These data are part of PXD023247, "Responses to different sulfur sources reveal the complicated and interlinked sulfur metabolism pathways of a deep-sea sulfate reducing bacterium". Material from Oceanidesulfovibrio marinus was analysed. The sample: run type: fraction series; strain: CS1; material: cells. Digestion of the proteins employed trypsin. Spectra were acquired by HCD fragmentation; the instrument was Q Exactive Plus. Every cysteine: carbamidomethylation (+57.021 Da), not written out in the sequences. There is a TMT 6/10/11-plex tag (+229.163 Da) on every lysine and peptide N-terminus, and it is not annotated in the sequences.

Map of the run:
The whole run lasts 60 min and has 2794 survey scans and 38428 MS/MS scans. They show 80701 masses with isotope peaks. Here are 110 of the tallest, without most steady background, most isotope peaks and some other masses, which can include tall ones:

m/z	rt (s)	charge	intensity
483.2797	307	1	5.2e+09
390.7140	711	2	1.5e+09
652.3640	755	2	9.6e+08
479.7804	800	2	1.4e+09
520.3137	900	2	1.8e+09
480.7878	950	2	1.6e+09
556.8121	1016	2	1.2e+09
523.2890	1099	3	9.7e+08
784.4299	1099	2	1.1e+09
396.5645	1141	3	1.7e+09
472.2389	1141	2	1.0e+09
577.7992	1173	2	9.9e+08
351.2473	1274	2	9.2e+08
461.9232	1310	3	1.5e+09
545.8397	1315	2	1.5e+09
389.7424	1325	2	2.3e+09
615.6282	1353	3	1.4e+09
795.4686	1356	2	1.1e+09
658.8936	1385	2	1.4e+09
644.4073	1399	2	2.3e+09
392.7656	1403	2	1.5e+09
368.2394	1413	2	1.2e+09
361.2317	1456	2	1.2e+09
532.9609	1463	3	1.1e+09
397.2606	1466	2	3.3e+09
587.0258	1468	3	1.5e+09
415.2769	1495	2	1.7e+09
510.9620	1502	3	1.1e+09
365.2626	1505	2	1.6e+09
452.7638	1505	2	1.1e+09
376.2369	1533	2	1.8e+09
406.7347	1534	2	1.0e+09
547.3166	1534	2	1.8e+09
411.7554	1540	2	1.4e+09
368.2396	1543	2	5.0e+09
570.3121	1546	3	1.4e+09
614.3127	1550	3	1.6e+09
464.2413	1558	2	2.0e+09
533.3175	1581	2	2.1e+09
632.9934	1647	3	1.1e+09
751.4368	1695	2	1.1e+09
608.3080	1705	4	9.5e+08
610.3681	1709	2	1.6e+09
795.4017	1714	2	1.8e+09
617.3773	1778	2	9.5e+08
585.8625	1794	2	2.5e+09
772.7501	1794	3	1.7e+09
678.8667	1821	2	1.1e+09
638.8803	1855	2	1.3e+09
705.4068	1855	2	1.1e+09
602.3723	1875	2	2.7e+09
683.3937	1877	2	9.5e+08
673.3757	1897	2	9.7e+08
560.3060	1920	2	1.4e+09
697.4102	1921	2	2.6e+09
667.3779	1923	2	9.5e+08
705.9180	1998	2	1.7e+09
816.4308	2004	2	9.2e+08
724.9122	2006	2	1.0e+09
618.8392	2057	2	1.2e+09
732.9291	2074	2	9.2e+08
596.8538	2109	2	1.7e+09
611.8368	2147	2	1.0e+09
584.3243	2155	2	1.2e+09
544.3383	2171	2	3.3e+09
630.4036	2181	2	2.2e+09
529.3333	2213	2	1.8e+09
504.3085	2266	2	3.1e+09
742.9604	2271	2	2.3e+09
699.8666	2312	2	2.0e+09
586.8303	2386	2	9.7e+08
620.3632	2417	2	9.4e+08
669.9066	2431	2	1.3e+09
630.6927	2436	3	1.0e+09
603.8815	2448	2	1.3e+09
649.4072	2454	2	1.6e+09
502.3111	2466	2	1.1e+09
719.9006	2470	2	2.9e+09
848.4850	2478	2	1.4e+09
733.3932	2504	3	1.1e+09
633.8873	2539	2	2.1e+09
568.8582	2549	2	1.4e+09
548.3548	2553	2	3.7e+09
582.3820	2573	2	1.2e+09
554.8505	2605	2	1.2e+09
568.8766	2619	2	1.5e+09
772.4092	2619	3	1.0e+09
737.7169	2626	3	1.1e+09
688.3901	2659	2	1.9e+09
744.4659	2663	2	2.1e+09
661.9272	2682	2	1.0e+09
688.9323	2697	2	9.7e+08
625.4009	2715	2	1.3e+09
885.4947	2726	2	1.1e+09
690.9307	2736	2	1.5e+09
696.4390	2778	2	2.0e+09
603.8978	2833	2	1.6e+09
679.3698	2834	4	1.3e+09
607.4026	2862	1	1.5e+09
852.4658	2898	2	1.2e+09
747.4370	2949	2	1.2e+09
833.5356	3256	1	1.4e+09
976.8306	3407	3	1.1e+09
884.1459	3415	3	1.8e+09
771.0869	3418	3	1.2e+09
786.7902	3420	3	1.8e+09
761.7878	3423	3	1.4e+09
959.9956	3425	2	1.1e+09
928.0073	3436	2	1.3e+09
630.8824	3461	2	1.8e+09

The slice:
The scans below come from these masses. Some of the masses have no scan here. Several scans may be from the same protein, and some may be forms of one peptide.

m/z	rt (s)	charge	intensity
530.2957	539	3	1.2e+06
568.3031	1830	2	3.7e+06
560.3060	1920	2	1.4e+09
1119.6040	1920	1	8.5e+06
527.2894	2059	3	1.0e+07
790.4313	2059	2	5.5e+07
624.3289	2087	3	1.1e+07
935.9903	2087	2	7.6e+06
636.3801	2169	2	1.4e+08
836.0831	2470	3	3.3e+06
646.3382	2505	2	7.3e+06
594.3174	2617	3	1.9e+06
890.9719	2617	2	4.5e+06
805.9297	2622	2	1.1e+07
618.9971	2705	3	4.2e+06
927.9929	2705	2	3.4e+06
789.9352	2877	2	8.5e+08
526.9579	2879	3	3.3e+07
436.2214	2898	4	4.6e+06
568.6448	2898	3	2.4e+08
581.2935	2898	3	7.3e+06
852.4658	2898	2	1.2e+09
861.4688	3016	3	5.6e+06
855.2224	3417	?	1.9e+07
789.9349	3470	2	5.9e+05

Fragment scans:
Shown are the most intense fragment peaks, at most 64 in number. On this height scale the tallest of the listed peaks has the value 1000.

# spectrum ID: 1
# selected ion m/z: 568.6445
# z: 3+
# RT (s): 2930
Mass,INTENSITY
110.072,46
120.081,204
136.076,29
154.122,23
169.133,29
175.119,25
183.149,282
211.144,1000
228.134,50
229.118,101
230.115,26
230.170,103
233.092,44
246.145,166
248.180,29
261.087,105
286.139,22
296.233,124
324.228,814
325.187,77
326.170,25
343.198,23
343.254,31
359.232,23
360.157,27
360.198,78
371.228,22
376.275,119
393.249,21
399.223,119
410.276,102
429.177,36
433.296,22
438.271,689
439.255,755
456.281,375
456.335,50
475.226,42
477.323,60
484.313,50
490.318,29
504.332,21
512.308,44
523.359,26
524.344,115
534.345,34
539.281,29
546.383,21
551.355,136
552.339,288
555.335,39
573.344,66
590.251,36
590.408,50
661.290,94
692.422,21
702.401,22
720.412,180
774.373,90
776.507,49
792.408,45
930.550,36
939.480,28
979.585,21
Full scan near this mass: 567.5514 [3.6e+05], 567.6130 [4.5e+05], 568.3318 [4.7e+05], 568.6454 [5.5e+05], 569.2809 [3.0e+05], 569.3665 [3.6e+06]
Annotated peaks: 175.119 y1 | 360.198 y3 | 475.226 y4 | 590.251 y5 | 661.290 y6 | 774.373 y7 | 573.344 b3 | 720.412 b4 | 930.550 b6 | 555.335 b3-H2O | 702.401 b4-H2O | 692.422 a4 | 120.081 immonium F | 230.170 whole tag
Peptide call: EITFPIIADDQGR 90%
From: Peroxiredoxin (DQK91_00535, A0A6P1ZPG7)

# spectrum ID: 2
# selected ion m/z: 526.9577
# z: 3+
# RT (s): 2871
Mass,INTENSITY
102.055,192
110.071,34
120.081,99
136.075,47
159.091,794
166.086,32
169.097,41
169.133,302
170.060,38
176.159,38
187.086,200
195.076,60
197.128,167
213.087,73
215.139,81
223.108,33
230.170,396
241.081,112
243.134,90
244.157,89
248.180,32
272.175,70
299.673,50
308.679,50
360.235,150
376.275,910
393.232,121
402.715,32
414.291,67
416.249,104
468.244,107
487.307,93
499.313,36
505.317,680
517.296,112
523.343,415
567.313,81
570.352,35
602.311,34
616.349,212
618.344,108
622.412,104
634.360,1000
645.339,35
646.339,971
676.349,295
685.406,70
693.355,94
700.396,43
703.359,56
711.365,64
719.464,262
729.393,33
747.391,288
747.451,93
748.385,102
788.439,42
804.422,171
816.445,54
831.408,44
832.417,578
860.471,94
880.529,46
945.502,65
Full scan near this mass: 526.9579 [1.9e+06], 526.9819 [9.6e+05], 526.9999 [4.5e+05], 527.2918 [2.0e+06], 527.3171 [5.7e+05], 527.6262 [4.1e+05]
Annotated peaks: 376.275 y1 | 505.317 y2 | 634.360 y3 | 747.451 y4 | 416.249 b1 | 517.296 b2 | 646.339 b3 | 832.417 b4 | 945.502 b5 | 487.307 y2-H2O | 244.157 y2-H2O++ | 616.349 y3-H2O | 308.679 y3-H2O++ | 618.344 a3 | 804.422 a4 | 215.139 int. IE-CO | 243.134 int. IE | 102.055 immonium E | 159.091 immonium W | 230.170 whole tag
Peptide call: WTEWIEEK 99%
From: Peroxiredoxin (DQK91_00535, A0A6P1ZPG7)

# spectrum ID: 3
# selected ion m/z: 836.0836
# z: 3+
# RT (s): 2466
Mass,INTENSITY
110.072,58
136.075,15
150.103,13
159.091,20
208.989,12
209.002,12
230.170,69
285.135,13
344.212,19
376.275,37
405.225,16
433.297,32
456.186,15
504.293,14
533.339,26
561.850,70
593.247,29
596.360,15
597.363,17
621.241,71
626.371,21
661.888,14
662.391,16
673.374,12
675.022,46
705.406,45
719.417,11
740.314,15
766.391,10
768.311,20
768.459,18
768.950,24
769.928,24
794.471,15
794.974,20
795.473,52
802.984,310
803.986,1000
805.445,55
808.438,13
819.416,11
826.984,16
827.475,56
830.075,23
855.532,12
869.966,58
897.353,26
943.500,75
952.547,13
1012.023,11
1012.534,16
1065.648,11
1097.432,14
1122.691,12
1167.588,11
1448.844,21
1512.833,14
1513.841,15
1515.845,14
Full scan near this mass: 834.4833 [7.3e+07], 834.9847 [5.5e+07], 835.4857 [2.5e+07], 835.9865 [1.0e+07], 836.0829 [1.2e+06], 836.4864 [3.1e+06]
Annotated peaks: no assignments
Peptide call: no peptide assigned

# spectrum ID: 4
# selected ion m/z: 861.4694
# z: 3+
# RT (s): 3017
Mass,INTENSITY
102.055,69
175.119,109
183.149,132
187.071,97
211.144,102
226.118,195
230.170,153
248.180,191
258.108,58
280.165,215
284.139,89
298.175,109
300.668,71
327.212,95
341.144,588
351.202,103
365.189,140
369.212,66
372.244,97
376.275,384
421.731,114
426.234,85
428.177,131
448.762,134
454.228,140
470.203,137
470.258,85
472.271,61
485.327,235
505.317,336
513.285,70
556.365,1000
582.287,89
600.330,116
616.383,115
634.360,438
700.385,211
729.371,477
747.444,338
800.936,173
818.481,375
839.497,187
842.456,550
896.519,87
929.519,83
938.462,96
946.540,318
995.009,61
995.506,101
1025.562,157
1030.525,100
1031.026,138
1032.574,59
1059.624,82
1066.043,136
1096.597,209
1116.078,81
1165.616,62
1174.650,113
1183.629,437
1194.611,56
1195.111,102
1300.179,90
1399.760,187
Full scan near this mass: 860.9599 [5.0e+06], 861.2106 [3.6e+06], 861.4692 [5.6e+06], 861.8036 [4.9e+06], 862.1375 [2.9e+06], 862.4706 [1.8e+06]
Annotated peaks: 376.275 y1 | 505.317 y2 | 634.360 y3 | 747.444 y4 | 818.481 y5 | 946.540 y6 | 1059.624 y7 | 1174.650 y8 | 1399.760 y10 | 700.385 y10++ | 372.244 b2 | 485.327 b3 | 556.365 b4 | 839.497 b6 | 896.519 b7 | 1025.562 b8 | 1096.597 b9 | 1183.629 b10 | 929.519 y6-NH3 | 1165.616 b10-H2O | 187.071 int. GE | 226.118 int. PQ | 258.108 int. GEA | 284.139 int. PW | 341.144 int. PQD | 428.177 int. SPQD | 454.228 int. PQDI | 470.203 int. PWGE | 582.287 int. PQDIQ | 102.055 immonium E | 230.170 whole tag
Peptide call: AALAPWGEASPQDIQALEEK 99%
From: V-type ATP synthase subunit I (E8L03_09880, A0ABX6NF28)

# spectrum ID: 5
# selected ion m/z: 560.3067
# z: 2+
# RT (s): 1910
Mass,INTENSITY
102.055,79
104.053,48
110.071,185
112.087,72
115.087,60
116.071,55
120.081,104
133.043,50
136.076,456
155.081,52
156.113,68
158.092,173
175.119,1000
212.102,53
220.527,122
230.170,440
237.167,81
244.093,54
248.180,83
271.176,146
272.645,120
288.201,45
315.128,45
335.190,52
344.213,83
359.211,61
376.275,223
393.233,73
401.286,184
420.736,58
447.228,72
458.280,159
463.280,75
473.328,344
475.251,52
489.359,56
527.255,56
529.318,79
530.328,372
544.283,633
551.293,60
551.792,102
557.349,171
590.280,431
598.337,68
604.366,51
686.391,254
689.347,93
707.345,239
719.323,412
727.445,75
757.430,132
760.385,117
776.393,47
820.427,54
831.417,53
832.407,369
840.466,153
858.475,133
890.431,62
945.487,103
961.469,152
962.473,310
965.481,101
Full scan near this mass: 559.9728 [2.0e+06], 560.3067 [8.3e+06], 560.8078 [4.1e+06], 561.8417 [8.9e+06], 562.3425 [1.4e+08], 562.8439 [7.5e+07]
Annotated peaks: 175.119 y1 | 288.201 y2 | 401.286 y3 | 530.328 y4 | 776.393 y6 | 344.213 b1 | 475.251 b2 | 590.280 b3 | 719.323 b4 | 832.407 b5 | 945.487 b6 | 158.092 y1-NH3 | 271.176 y2-NH3 | 551.293 parent-H2O++ | 551.792 parent-NH3++ | 102.055 immonium E | 104.053 immonium M | 112.087 immonium R-NH3 | 230.170 whole tag
Peptide call: NMDELLR 99%
From: Peroxiredoxin (DQK91_00535, A0A6P1ZPG7)

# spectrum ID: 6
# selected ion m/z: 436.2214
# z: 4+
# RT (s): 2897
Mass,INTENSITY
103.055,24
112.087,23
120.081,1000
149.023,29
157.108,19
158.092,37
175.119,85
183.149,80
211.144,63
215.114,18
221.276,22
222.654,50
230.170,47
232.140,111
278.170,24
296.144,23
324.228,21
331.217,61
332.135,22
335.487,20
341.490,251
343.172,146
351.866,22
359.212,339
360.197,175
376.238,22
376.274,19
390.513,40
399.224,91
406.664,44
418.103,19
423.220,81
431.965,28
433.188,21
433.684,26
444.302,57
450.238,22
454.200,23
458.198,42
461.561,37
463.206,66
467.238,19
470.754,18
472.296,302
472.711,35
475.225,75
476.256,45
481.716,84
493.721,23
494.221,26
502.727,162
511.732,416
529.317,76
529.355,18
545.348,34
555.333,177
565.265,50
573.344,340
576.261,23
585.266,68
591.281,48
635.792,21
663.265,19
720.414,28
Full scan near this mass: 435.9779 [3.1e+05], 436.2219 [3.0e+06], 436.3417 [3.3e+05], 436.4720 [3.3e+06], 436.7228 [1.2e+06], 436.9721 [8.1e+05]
Relative to scan 1, the neutral mass is about 37.94 Da heavier. Recurring here: that scan's b3, b4, y1 and y3.
Annotated peaks: 175.119 y1 | 232.140 y2 | 360.197 y3 | 406.664 y7++ | 463.206 y8++ | 511.732 y9++ | 585.266 y10++ | 635.792 y11++ | 359.212 b1 | 472.296 b2 | 573.344 b3 | 720.414 b4 | 157.108 y1-H2O | 158.092 y1-NH3 | 215.114 y2-NH3 | 343.172 y3-NH3 | 454.200 y8-H2O++ | 502.727 y9-H2O++ | 576.261 y10-H2O++ | 555.333 b3-H2O | 331.217 a1 | 444.302 a2 | 545.348 a3 | 431.965 parent-NH3++++ | 183.149 int. PI-CO | 211.144 int. PI | 324.228 int. PII | 663.265 int. PIIADD[Cation:Ca] | 112.087 immonium R-NH3 | 120.081 immonium F | 230.170 whole tag
Peptide call: EITFPIIADDQGR, carrying a calcium ion in place of two protons (+37.947 Da) at an undetermined site 80%; alternatively EITFPIIADDQGR with a calcium ion in place of two protons (+37.947 Da) (unlocalised) 10%
The order of two neighbouring residues is in doubt.
From: Peroxiredoxin (DQK91_00535, A0A6P1ZPG7)

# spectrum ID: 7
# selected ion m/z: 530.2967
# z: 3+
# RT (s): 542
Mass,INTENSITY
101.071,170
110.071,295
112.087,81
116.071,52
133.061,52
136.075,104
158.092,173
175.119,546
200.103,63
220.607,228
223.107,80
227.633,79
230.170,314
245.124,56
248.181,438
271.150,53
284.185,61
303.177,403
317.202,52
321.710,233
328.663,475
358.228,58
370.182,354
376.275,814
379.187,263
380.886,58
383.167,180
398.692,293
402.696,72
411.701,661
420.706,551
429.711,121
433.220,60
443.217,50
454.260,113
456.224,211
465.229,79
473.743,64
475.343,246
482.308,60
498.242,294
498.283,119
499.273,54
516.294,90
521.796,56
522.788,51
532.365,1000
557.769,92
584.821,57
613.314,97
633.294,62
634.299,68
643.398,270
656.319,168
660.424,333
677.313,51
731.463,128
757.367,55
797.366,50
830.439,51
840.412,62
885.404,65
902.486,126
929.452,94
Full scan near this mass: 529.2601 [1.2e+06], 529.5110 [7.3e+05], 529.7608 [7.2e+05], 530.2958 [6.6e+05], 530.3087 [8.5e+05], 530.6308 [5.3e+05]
Annotated peaks: 376.275 y1 | 475.343 y2 | 532.365 y3 | 660.424 y4 | 731.463 y5 | 317.202 b1 | 454.260 b2 | 227.633 b2++ | 271.150 b3++ | 656.319 b4 | 328.663 b4++ | 757.367 b5 | 379.187 b5++ | 429.711 b6++ | 929.452 b7 | 465.229 b7++ | 557.769 b9++ | 643.398 y4-NH3 | 370.182 b5-H2O++ | 840.412 b6-H2O | 420.706 b6-H2O++ | 456.224 b7-H2O++ | 200.103 int. AQ | 101.071 immonium Q | 110.071 immonium H | 230.170 whole tag
Peptide call: SHSDTTAQGVK 99%
From: Probable membrane transporter protein (DQK91_21235, A0A6P1ZBU5)

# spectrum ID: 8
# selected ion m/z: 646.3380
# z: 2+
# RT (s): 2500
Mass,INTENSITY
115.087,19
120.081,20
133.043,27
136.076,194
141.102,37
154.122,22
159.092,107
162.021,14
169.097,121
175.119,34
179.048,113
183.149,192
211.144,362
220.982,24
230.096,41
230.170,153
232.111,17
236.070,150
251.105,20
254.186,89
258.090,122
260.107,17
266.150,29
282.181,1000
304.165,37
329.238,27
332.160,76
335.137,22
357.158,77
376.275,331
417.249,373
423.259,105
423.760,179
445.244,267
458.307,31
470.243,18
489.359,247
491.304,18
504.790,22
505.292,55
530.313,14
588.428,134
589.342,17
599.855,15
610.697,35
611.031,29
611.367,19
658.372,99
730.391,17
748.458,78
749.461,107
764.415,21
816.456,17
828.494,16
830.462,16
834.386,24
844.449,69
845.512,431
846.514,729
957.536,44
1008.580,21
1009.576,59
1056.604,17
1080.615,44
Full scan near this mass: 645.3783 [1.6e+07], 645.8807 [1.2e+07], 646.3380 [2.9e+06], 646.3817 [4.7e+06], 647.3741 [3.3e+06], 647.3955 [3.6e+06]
Annotated peaks: 179.048 y1 | 236.070 y2 | 335.137 y3 | 329.238 b1 | 530.313 b3 | 658.372 b4 | 844.449 b5 | 957.536 b6 | 1056.604 b7 | 816.456 a5 | 133.043 immonium C(cam) | 159.092 immonium W | 230.170 whole tag
Peptide call: VSNQWLVGC 85%
From: Probable membrane transporter protein (DQK91_21235, A0A6P1ZBU5)

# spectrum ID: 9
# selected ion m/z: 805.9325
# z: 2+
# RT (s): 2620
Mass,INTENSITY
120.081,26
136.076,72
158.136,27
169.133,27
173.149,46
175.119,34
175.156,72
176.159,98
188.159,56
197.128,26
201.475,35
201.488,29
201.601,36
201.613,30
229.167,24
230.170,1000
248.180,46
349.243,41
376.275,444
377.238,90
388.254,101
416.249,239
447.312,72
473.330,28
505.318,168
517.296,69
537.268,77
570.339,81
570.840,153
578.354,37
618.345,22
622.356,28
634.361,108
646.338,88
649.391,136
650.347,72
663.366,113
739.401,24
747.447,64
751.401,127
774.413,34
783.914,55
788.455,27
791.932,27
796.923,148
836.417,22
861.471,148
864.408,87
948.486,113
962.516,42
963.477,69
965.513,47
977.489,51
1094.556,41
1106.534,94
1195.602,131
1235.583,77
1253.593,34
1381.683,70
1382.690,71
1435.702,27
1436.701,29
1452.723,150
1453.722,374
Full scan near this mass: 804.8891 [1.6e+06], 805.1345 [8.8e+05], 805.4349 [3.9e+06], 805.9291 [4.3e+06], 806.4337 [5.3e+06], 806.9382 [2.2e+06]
Compared with scan 2, the neutral mass is about 32.00 Da heavier. Recurring here: that scan's b1, b2, b3, y1, y2, y3 and y4. Moved by the same mass: that scan's b4 to 864.408, b5 to 977.489.
Annotated peaks: 376.275 y1 | 505.318 y2 | 634.361 y3 | 747.447 y4 | 965.513 y5 | 1094.556 y6 | 1195.602 y7 | 416.249 b1 | 517.296 b2 | 646.338 b3 | 864.408 b4 | 977.489 b5 | 1106.534 b6 | 1235.583 b7 | 948.486 y5-NH3 | 388.254 a1 | 618.345 a3 | 836.417 a4 | 796.923 parent-H2O++ | 230.170 whole tag
Peptide call: WTEW[Dioxidation]IEEK 90%
From: Peroxiredoxin (DQK91_00535, A0A6P1ZPG7)

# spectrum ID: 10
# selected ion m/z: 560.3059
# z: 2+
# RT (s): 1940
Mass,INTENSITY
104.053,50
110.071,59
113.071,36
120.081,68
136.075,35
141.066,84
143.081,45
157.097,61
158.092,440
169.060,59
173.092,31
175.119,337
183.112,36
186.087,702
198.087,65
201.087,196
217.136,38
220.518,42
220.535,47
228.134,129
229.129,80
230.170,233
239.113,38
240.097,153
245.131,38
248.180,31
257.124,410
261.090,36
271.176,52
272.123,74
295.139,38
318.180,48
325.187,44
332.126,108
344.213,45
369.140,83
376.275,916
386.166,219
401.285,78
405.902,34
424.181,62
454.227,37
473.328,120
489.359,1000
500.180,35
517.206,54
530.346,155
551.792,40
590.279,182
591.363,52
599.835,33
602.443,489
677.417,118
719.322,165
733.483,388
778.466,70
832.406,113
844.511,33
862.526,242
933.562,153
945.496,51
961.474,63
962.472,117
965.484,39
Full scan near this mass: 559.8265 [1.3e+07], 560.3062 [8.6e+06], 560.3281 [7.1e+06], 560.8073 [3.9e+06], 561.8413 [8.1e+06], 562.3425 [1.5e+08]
Same precursor as scan 5. The peaks in common include scan 5's b1, b3, b4, b5, b6, y1 and y3.
Annotated peaks: 175.119 y1 | 401.285 y3 | 344.213 b1 | 590.279 b3 | 719.322 b4 | 832.406 b5 | 945.496 b6 | 158.092 y1-NH3 | 271.176 y2-NH3 | 551.792 parent-NH3++ | 104.053 immonium M | 230.170 whole tag
Peptide call: NMDELLR 95%
From: Peroxiredoxin (DQK91_00535, A0A6P1ZPG7)

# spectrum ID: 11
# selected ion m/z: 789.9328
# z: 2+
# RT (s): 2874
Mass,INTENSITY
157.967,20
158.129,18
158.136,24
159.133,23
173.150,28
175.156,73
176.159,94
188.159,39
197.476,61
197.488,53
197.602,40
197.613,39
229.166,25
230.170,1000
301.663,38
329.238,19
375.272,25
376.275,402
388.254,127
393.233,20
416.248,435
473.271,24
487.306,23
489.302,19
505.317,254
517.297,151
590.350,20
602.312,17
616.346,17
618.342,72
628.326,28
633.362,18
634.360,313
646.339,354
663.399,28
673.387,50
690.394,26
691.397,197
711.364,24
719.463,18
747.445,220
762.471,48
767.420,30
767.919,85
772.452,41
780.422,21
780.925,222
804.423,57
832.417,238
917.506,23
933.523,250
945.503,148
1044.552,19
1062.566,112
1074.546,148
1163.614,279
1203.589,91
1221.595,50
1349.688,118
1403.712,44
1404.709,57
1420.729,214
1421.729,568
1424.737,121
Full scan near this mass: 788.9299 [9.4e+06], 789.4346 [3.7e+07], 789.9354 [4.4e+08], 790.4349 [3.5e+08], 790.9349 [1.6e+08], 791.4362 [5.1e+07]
Same neutral mass as scan 2, in a different charge state and at about the same time. Shared peaks include scan 2's b2, b3, b4, b5, y1, y2, y3 and y4.
Annotated peaks: 376.275 y1 | 505.317 y2 | 634.360 y3 | 747.445 y4 | 933.523 y5 | 1062.566 y6 | 1163.614 y7 | 416.248 b1 | 517.297 b2 | 646.339 b3 | 832.417 b4 | 945.503 b5 | 1074.546 b6 | 1203.589 b7 | 487.306 y2-H2O | 616.346 y3-H2O | 1044.552 y6-H2O | 628.326 b3-H2O | 388.254 a1 | 489.302 a2 | 618.342 a3 | 804.423 a4 | 917.506 a5 | 780.925 parent-H2O++ | 230.170 whole tag
Peptide call: WTEWIEEK 99%
From: Peroxiredoxin (DQK91_00535, A0A6P1ZPG7)

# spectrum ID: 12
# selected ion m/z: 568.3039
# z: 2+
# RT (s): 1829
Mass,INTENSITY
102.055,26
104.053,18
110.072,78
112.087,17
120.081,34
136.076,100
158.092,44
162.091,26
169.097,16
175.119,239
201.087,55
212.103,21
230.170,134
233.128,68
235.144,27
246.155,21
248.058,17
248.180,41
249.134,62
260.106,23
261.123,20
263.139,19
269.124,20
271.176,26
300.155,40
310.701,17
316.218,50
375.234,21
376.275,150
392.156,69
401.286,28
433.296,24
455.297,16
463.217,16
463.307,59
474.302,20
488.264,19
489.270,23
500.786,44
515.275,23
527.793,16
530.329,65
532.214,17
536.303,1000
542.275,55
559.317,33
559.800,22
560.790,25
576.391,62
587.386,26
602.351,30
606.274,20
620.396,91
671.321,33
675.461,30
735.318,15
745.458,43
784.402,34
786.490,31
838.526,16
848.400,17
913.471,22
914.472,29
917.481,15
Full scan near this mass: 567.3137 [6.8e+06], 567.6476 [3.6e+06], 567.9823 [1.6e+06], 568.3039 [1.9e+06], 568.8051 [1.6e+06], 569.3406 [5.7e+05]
Against scan 5, this peptide measures about 15.99 Da heavier. Recurring here: that scan's y1, y3 and y4. Shifted by that mass: scan 5's b3 to 606.274, b4 to 735.318, b5 to 848.400.
Annotated peaks: 175.119 y1 | 401.286 y3 | 530.329 y4 | 606.274 b3 | 735.318 b4 | 848.400 b5 | 158.092 y1-NH3 | 271.176 y2-NH3 | 542.275 b3-CH4SO | 671.321 b4-CH4SO | 784.402 b5-CH4SO | 316.218 a1 | 536.303 parent-CH4SO++ | 102.055 immonium E | 104.053 immonium M | 112.087 immonium R-NH3 | 230.170 whole tag
Peptide call: NM[Oxidation]DELLR 98%
From: Peroxiredoxin (DQK91_00535, A0A6P1ZPG7)

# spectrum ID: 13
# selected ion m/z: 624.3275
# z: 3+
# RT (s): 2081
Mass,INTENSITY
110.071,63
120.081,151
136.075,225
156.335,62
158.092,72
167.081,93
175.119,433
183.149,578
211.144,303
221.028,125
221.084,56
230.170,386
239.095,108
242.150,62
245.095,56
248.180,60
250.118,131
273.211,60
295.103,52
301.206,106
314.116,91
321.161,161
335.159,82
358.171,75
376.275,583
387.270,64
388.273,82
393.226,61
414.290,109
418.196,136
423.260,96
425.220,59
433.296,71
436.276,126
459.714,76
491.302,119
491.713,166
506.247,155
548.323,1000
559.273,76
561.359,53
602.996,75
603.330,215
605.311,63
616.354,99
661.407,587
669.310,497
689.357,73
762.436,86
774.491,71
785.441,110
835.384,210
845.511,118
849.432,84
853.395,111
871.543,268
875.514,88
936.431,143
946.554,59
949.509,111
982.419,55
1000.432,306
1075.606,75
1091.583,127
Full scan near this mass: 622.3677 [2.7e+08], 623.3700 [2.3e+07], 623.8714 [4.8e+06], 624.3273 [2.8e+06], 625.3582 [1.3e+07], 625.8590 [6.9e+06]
Annotated peaks: 376.275 y1 | 491.302 y2 | 548.323 y3 | 661.407 y4 | 774.491 y5 | 871.543 y6 | 436.276 y6++ | 506.247 b2 | 669.310 b3 | 853.395 b5 | 1000.432 b6 | 605.311 b3-CH4SO | 835.384 b5-H2O | 936.431 b6-CH4SO | 982.419 b6-H2O | 602.996 parent-CH4SO+++ | 183.149 int. PL-CO | 211.144 int. PL | 245.095 int. M[Oxidation]P | 136.075 immonium Y | 230.170 whole tag
Peptide call: M[Oxidation]EYPSM[Oxidation]PLLGDK 99%
From: Peroxiredoxin (DQK91_00535, A0A6P1ZPG7)

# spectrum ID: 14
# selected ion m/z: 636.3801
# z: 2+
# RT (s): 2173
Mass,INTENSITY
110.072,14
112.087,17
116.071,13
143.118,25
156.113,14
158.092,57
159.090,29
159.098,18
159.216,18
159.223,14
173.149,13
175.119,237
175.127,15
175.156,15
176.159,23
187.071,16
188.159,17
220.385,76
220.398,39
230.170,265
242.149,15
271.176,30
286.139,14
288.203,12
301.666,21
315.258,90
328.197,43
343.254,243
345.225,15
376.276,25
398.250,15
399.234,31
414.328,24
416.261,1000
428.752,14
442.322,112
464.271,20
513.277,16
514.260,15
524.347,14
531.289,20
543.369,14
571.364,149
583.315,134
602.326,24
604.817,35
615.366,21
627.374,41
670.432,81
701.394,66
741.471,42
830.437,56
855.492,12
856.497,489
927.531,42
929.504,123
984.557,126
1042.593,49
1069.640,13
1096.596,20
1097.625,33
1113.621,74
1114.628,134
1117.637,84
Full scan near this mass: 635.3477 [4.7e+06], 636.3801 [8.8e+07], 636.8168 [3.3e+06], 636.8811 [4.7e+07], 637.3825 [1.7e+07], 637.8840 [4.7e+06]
Annotated peaks: 175.119 y1 | 288.203 y2 | 345.225 y3 | 416.261 y4 | 531.289 y5 | 602.326 y6 | 301.666 y6++ | 701.394 y7 | 830.437 y8 | 929.504 y9 | 343.254 b1 | 442.322 b2 | 571.364 b3 | 670.432 b4 | 741.471 b5 | 856.497 b6 | 927.531 b7 | 984.557 b8 | 158.092 y1-NH3 | 271.176 y2-NH3 | 328.197 y3-NH3 | 398.250 y4-H2O | 399.234 y4-NH3 | 513.277 y5-H2O | 514.260 y5-NH3 | 315.258 a1 | 414.328 a2 | 543.369 a3 | 627.374 parent-H2O++ | 187.071 int. AD | 242.149 int. AGI | 286.139 int. VAD | 112.087 immonium R-NH3 | 230.170 whole tag
Peptide call: LVEVADAGIR 99%
From: Ribosome maturation factor RimP (rimP, A0ABX6NIY6)

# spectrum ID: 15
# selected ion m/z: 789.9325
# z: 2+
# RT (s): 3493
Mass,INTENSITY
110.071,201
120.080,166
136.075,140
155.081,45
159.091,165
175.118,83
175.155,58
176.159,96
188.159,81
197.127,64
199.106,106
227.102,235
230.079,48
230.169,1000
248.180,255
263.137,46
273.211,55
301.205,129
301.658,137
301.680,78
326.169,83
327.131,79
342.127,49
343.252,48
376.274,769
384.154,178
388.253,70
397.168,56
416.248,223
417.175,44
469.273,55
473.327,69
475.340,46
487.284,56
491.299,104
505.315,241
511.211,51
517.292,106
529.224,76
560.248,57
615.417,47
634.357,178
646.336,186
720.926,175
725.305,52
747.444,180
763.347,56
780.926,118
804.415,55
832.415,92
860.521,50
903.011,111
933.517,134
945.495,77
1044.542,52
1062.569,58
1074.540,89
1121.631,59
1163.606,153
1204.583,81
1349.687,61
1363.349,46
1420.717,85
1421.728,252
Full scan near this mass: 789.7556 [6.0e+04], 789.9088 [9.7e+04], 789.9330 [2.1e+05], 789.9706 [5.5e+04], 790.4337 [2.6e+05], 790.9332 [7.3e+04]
Same precursor as scan 11, but 10 min later. The peaks in common include scan 11's b6, y1, y2, y3, y4, y5, y6 and y7.
Annotated peaks: 376.274 y1 | 505.315 y2 | 634.357 y3 | 747.444 y4 | 933.517 y5 | 1062.569 y6 | 1163.606 y7 | 416.248 b1 | 517.292 b2 | 646.336 b3 | 832.415 b4 | 945.495 b5 | 1074.540 b6 | 1044.542 y6-H2O | 388.253 a1 | 804.415 a4 | 780.926 parent-H2O++ | 417.175 int. TEW | 159.091 immonium W | 230.169 whole tag
Peptide call: WTEWIEEK 99%
From: Peroxiredoxin (DQK91_00535, A0A6P1ZPG7)

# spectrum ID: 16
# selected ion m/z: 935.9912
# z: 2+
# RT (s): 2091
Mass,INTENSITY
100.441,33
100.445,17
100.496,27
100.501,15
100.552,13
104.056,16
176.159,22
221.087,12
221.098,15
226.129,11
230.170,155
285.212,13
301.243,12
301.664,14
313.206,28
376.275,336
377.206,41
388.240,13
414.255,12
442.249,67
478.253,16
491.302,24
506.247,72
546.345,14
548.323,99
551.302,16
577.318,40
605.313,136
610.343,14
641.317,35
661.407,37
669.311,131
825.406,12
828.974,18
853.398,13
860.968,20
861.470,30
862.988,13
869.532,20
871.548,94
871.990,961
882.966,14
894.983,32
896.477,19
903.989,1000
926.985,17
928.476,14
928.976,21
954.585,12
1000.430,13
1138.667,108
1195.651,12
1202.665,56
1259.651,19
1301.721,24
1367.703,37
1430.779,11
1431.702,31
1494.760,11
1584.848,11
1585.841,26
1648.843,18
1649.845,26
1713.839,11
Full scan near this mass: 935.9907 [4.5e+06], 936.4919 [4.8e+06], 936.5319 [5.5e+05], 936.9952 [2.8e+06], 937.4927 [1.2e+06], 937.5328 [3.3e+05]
Same neutral mass as scan 13, in a different charge state and at about the same time. Shared peaks include that scan's b3, b5, b6, y1, y2, y3, y4 and y6.
Annotated peaks: 376.275 y1 | 491.302 y2 | 548.323 y3 | 661.407 y4 | 871.548 y6 | 1202.665 y9 | 1494.760 y11 | 377.206 b1 | 506.247 b2 | 669.311 b3 | 853.398 b5 | 1000.430 b6 | 954.585 y7-CH4SO | 1138.667 y9-CH4SO | 1301.721 y10-CH4SO | 1430.779 y11-CH4SO | 442.249 b2-CH4SO | 605.313 b3-CH4SO | 1259.651 b9-CH4SO | 1431.702 b11-CH4SO | 478.253 a2 | 641.317 a3 | 825.406 a5 | 903.989 parent-CH4SO++ | 926.985 parent-H2O++ | 230.170 whole tag
Peptide call: M[Oxidation]EYPSM[Oxidation]PLLGDK 99%
From: Peroxiredoxin (DQK91_00535, A0A6P1ZPG7)

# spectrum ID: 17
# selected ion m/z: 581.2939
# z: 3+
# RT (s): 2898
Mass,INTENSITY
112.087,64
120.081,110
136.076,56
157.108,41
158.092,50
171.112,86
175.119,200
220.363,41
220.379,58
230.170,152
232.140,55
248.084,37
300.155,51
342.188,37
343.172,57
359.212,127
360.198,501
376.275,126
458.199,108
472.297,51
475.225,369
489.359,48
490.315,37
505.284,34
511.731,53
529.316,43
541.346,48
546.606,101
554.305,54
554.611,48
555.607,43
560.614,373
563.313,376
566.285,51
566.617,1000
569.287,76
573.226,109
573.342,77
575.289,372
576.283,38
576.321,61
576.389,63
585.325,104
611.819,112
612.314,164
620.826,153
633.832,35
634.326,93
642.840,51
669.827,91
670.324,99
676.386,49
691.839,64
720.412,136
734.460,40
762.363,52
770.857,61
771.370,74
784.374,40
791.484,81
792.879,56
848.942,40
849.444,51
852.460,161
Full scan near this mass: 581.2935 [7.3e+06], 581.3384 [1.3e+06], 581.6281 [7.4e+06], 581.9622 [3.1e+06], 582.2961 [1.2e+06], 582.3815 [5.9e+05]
Compared with scan 1, this peptide measures about 37.95 Da heavier. Recurring here: that scan's b3, b4, y1, y3 and y4.
Annotated peaks: 175.119 y1 | 232.140 y2 | 360.198 y3 | 475.225 y4 | 511.731 y9++ | 359.212 b1 | 472.297 b2 | 573.342 b3 | 720.412 b4 | 157.108 y1-H2O | 158.092 y1-NH3 | 342.188 y3-H2O | 343.172 y3-NH3 | 458.199 y4-NH3 | 575.289 parent-H2O+++ | 112.087 immonium R-NH3 | 120.081 immonium F | 230.170 whole tag
Peptide call: EITFPIIADDQGR plus a calcium ion in place of two protons (+37.947 Da), site not determined 90%
From: Peroxiredoxin (DQK91_00535, A0A6P1ZPG7)

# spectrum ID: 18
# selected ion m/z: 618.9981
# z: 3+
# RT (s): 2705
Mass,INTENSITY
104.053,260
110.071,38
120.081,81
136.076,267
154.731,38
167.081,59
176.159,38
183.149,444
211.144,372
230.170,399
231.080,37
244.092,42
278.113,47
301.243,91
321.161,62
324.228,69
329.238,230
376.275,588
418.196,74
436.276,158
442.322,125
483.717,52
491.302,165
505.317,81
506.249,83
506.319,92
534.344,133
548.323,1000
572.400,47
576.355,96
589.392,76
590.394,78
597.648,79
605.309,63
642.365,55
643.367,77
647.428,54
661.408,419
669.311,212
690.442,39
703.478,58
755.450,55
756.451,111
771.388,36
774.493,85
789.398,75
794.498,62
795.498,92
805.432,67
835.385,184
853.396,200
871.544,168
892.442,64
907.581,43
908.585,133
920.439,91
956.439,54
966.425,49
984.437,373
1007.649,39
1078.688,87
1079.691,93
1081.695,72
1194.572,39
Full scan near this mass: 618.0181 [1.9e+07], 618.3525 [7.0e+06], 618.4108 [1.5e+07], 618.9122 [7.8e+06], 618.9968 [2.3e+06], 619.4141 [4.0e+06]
Against scan 13, this peptide measures about 15.99 Da lighter. Shared peaks include scan 13's b5, y1, y2, y3, y4, y5, y6 and y6++. Shifted by that mass: that scan's b6 to 984.437.
Annotated peaks: 376.275 y1 | 491.302 y2 | 548.323 y3 | 661.408 y4 | 774.493 y5 | 871.544 y6 | 436.276 y6++ | 506.249 b2 | 669.311 b3 | 853.396 b5 | 984.437 b6 | 1194.572 b8 | 605.309 b3-CH4SO | 789.398 b5-CH4SO | 835.385 b5-H2O | 920.439 b6-CH4SO | 966.425 b6-H2O | 956.439 a6 | 183.149 int. PL-CO | 211.144 int. PL | 324.228 int. PLL | 104.053 immonium M | 136.076 immonium Y | 230.170 whole tag
Peptide call: M[Oxidation]EYPSMPLLGDK 99%
From: Peroxiredoxin (DQK91_00535, A0A6P1ZPG7)
Likely interfering peptide: VIFIGTK (2+, m/z 618.41): 442.322 b2 | 534.344 y3 | 589.392 b3 | 647.428 y4 | 794.498 y5 | 907.581 y6

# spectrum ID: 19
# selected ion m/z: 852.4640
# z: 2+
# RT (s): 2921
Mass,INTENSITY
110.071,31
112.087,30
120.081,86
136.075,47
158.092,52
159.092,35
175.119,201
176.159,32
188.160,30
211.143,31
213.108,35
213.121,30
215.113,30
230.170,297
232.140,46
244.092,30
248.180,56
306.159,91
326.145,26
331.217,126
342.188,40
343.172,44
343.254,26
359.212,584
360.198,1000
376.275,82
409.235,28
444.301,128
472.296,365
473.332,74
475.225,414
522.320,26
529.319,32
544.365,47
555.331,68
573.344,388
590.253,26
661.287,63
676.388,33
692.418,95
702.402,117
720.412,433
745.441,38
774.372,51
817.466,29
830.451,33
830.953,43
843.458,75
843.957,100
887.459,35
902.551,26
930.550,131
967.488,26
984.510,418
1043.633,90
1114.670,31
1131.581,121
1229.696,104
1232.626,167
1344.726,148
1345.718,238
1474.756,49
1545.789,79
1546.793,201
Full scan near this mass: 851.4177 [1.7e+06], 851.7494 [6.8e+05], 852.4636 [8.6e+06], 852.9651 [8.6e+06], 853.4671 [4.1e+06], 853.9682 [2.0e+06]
The same neutral mass as scan 1, at another charge and at about the same time. The peaks in common include scan 1's b4, b6, y1, y3, y4, y5, y6 and y7.
Annotated peaks: 175.119 y1 | 232.140 y2 | 360.198 y3 | 475.225 y4 | 590.253 y5 | 661.287 y6 | 774.372 y7 | 887.459 y8 | 984.510 y9 | 1131.581 y10 | 1232.626 y11 | 1345.718 y12 | 359.212 b1 | 472.296 b2 | 573.344 b3 | 720.412 b4 | 817.466 b5 | 930.550 b6 | 1043.633 b7 | 1114.670 b8 | 1229.696 b9 | 1344.726 b10 | 158.092 y1-NH3 | 215.113 y2-NH3 | 342.188 y3-H2O | 343.172 y3-NH3 | 967.488 y9-NH3 | 555.331 b3-H2O | 702.402 b4-H2O | 331.217 a1 | 444.301 a2 | 692.418 a4 | 902.551 a6 | 843.458 parent-H2O++ | 211.143 int. PI | 244.092 int. DQ | 112.087 immonium R-NH3 | 120.081 immonium F | 230.170 whole tag | 843.957 parent-H2O++ iso1
Peptide call: EITFPIIADDQGR 99%
From: Peroxiredoxin (DQK91_00535, A0A6P1ZPG7)

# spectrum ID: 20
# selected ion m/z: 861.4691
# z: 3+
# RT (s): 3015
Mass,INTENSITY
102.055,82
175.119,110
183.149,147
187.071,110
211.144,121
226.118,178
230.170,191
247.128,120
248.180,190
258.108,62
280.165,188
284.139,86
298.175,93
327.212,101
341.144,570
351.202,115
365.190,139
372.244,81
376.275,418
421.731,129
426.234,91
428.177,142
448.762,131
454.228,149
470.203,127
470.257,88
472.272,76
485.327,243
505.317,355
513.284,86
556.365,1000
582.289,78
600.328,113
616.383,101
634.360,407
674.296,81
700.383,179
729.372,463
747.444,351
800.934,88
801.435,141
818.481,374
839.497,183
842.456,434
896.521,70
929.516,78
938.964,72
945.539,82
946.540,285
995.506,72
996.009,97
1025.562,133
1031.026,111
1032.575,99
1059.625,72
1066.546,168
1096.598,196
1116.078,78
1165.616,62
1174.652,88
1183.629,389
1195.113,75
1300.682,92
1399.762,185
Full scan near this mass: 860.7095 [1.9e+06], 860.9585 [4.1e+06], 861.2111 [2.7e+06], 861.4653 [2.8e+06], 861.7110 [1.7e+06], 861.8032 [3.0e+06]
Same precursor as scan 4 and at about the same time. Recurring here: that scan's y3, y4, y5, y6, y7, y8, y10 and y10++.
Annotated peaks: 376.275 y1 | 505.317 y2 | 634.360 y3 | 747.444 y4 | 818.481 y5 | 946.540 y6 | 1059.625 y7 | 1174.652 y8 | 1399.762 y10 | 700.383 y10++ | 372.244 b2 | 485.327 b3 | 556.365 b4 | 839.497 b6 | 896.521 b7 | 1025.562 b8 | 1096.598 b9 | 1183.629 b10 | 929.516 y6-NH3 | 1165.616 b10-H2O | 187.071 int. GE | 226.118 int. PQ | 258.108 int. GEA | 284.139 int. PW | 341.144 int. PQD | 428.177 int. SPQD | 454.228 int. PQDI | 470.203 int. PWGE | 582.289 int. PQDIQ | 102.055 immonium E | 230.170 whole tag
Peptide call: AALAPWGEASPQDIQALEEK 99%
From: V-type ATP synthase subunit I (E8L03_09880, A0ABX6NF28)

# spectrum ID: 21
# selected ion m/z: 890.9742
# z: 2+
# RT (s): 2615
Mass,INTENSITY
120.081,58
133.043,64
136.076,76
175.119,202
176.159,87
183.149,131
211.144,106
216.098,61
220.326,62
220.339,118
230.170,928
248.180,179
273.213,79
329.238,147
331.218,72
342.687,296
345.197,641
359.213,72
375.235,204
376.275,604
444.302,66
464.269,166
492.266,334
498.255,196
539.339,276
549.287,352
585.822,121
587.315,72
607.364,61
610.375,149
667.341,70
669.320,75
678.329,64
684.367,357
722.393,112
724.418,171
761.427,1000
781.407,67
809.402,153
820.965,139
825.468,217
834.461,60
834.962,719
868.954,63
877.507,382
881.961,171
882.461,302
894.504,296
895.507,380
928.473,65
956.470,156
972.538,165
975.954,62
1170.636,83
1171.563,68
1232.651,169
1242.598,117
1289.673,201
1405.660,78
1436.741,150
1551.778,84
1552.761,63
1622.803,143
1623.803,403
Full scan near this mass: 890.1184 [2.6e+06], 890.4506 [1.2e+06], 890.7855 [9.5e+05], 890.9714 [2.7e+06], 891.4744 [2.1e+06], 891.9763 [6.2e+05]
Annotated peaks: 376.275 y1 | 539.339 y2 | 610.375 y3 | 724.418 y4 | 825.468 y5 | 972.538 y6 | 1232.651 y8 | 1289.673 y9 | 1436.741 y10 | 345.197 b1 | 492.266 b2 | 549.287 b3 | 809.402 b5 | 956.470 b6 | 1171.563 b8 | 1242.598 b9 | 1405.660 b10 | 464.269 a2 | 781.407 a5 | 928.473 a6 | 881.961 parent-H2O++ | 882.461 parent-NH3++ | 120.081 immonium F | 136.076 immonium Y | 230.170 whole tag
Peptide call: DFGPYFTNAYK 99%
From: Malto-oligosyltrehalose trehalohydrolase (treZ, A0ABX6NFE9)

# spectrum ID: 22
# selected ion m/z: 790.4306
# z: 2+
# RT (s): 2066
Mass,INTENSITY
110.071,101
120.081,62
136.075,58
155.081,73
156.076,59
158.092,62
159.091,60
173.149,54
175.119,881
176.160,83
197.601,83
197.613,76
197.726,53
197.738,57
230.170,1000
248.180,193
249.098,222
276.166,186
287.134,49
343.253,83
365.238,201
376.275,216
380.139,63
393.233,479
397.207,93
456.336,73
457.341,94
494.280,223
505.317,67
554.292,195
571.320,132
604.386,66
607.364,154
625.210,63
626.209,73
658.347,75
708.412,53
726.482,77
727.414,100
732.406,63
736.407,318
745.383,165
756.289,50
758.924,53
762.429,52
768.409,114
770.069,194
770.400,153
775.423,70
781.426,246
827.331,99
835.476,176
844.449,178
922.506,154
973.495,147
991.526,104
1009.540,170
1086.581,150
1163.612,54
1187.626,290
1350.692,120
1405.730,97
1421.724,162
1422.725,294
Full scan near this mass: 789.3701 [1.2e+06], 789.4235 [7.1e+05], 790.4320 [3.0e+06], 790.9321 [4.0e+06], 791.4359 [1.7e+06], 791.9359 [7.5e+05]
Annotated peaks: 175.119 y1 | 571.320 y5 | 658.347 y6 | 745.383 y7 | 844.449 y8 | 973.495 y9 | 1086.581 y10 | 1187.626 y11 | 393.233 b1 | 494.280 b2 | 607.364 b3 | 736.407 b4 | 835.476 b5 | 922.506 b6 | 1009.540 b7 | 1163.612 b9 | 1405.730 b11 | 158.092 y1-NH3 | 287.134 y2-NH3 | 554.292 y5-NH3 | 991.526 b7-H2O | 365.238 a1 | 708.412 a4 | 781.426 parent-H2O++ | 155.081 int. PG | 397.207 int. PGLE | 136.075 immonium Y | 230.170 whole tag
Peptide call: YTLEVSSPGLER 99%
From: Ribosome maturation factor RimP (rimP, A0ABX6NIY6)

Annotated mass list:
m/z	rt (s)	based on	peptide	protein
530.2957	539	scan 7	SHSDTTAQGVK	Probable membrane transporter protein (A0A6P1ZBU5)
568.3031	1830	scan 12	NM[Oxidation]DELLR	Peroxiredoxin (A0A6P1ZPG7)
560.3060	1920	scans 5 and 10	NMDELLR	Peroxiredoxin (A0A6P1ZPG7)
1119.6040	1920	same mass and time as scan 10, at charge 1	NMDELLR	Peroxiredoxin (A0A6P1ZPG7)
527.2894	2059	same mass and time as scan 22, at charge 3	YTLEVSSPGLER	rimP
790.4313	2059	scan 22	YTLEVSSPGLER	rimP
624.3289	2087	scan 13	M[Oxidation]EYPSM[Oxidation]PLLGDK	Peroxiredoxin (A0A6P1ZPG7)
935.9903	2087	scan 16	M[Oxidation]EYPSM[Oxidation]PLLGDK	Peroxiredoxin (A0A6P1ZPG7)
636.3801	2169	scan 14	LVEVADAGIR	rimP
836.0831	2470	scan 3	unassigned	-
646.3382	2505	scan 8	VSNQWLVGC	Probable membrane transporter protein (A0A6P1ZBU5)
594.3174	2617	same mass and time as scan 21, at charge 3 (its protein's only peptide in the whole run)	DFGPYFTNAYK	treZ (rests on one peptide)
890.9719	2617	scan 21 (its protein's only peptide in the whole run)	DFGPYFTNAYK	treZ (rests on one peptide)
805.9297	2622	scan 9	WTEW[Dioxidation]IEEK	Peroxiredoxin (A0A6P1ZPG7)
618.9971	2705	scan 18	M[Oxidation]EYPSMPLLGDK	Peroxiredoxin (A0A6P1ZPG7)
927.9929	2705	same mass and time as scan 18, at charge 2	M[Oxidation]EYPSMPLLGDK	Peroxiredoxin (A0A6P1ZPG7)
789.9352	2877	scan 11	WTEWIEEK	Peroxiredoxin (A0A6P1ZPG7)
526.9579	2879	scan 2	WTEWIEEK	Peroxiredoxin (A0A6P1ZPG7)
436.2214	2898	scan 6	EITFPIIADDQGR, carrying a calcium ion in place of two protons (+37.947 Da) at an undetermined site (uncertain)	Peroxiredoxin (A0A6P1ZPG7)
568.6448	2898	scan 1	EITFPIIADDQGR	Peroxiredoxin (A0A6P1ZPG7)
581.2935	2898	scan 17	EITFPIIADDQGR, carrying a calcium ion in place of two protons (+37.947 Da) at an undetermined site	Peroxiredoxin (A0A6P1ZPG7)
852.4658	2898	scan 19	EITFPIIADDQGR	Peroxiredoxin (A0A6P1ZPG7)
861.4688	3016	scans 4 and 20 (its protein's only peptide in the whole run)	AALAPWGEASPQDIQALEEK	V-type ATP synthase subunit I (A0ABX6NF28) (rests on one peptide)
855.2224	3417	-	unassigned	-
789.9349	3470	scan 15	WTEWIEEK	Peroxiredoxin (A0A6P1ZPG7)

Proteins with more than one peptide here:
- Scans 1, 2, 5, 6, 9, 10, 11, 12, 13, 15, 16, 17, 18 and 19: 4 peptides of Peroxiredoxin (DQK91_00535, A0A6P1ZPG7). These scans cover residues 1-12, 84-91, 95-107 and 149-155 of its 216 residues.
- Scans 7 and 8: 2 peptides of Probable membrane transporter protein (DQK91_21235, A0A6P1ZBU5). These scans cover residues 144-152 and 242-252 of its 401 residues.
- Scans 14 and 22: 2 peptides of Ribosome maturation factor RimP (rimP, A0ABX6NIY6). These scans cover residues 77-88 and 127-136 of its 171 residues.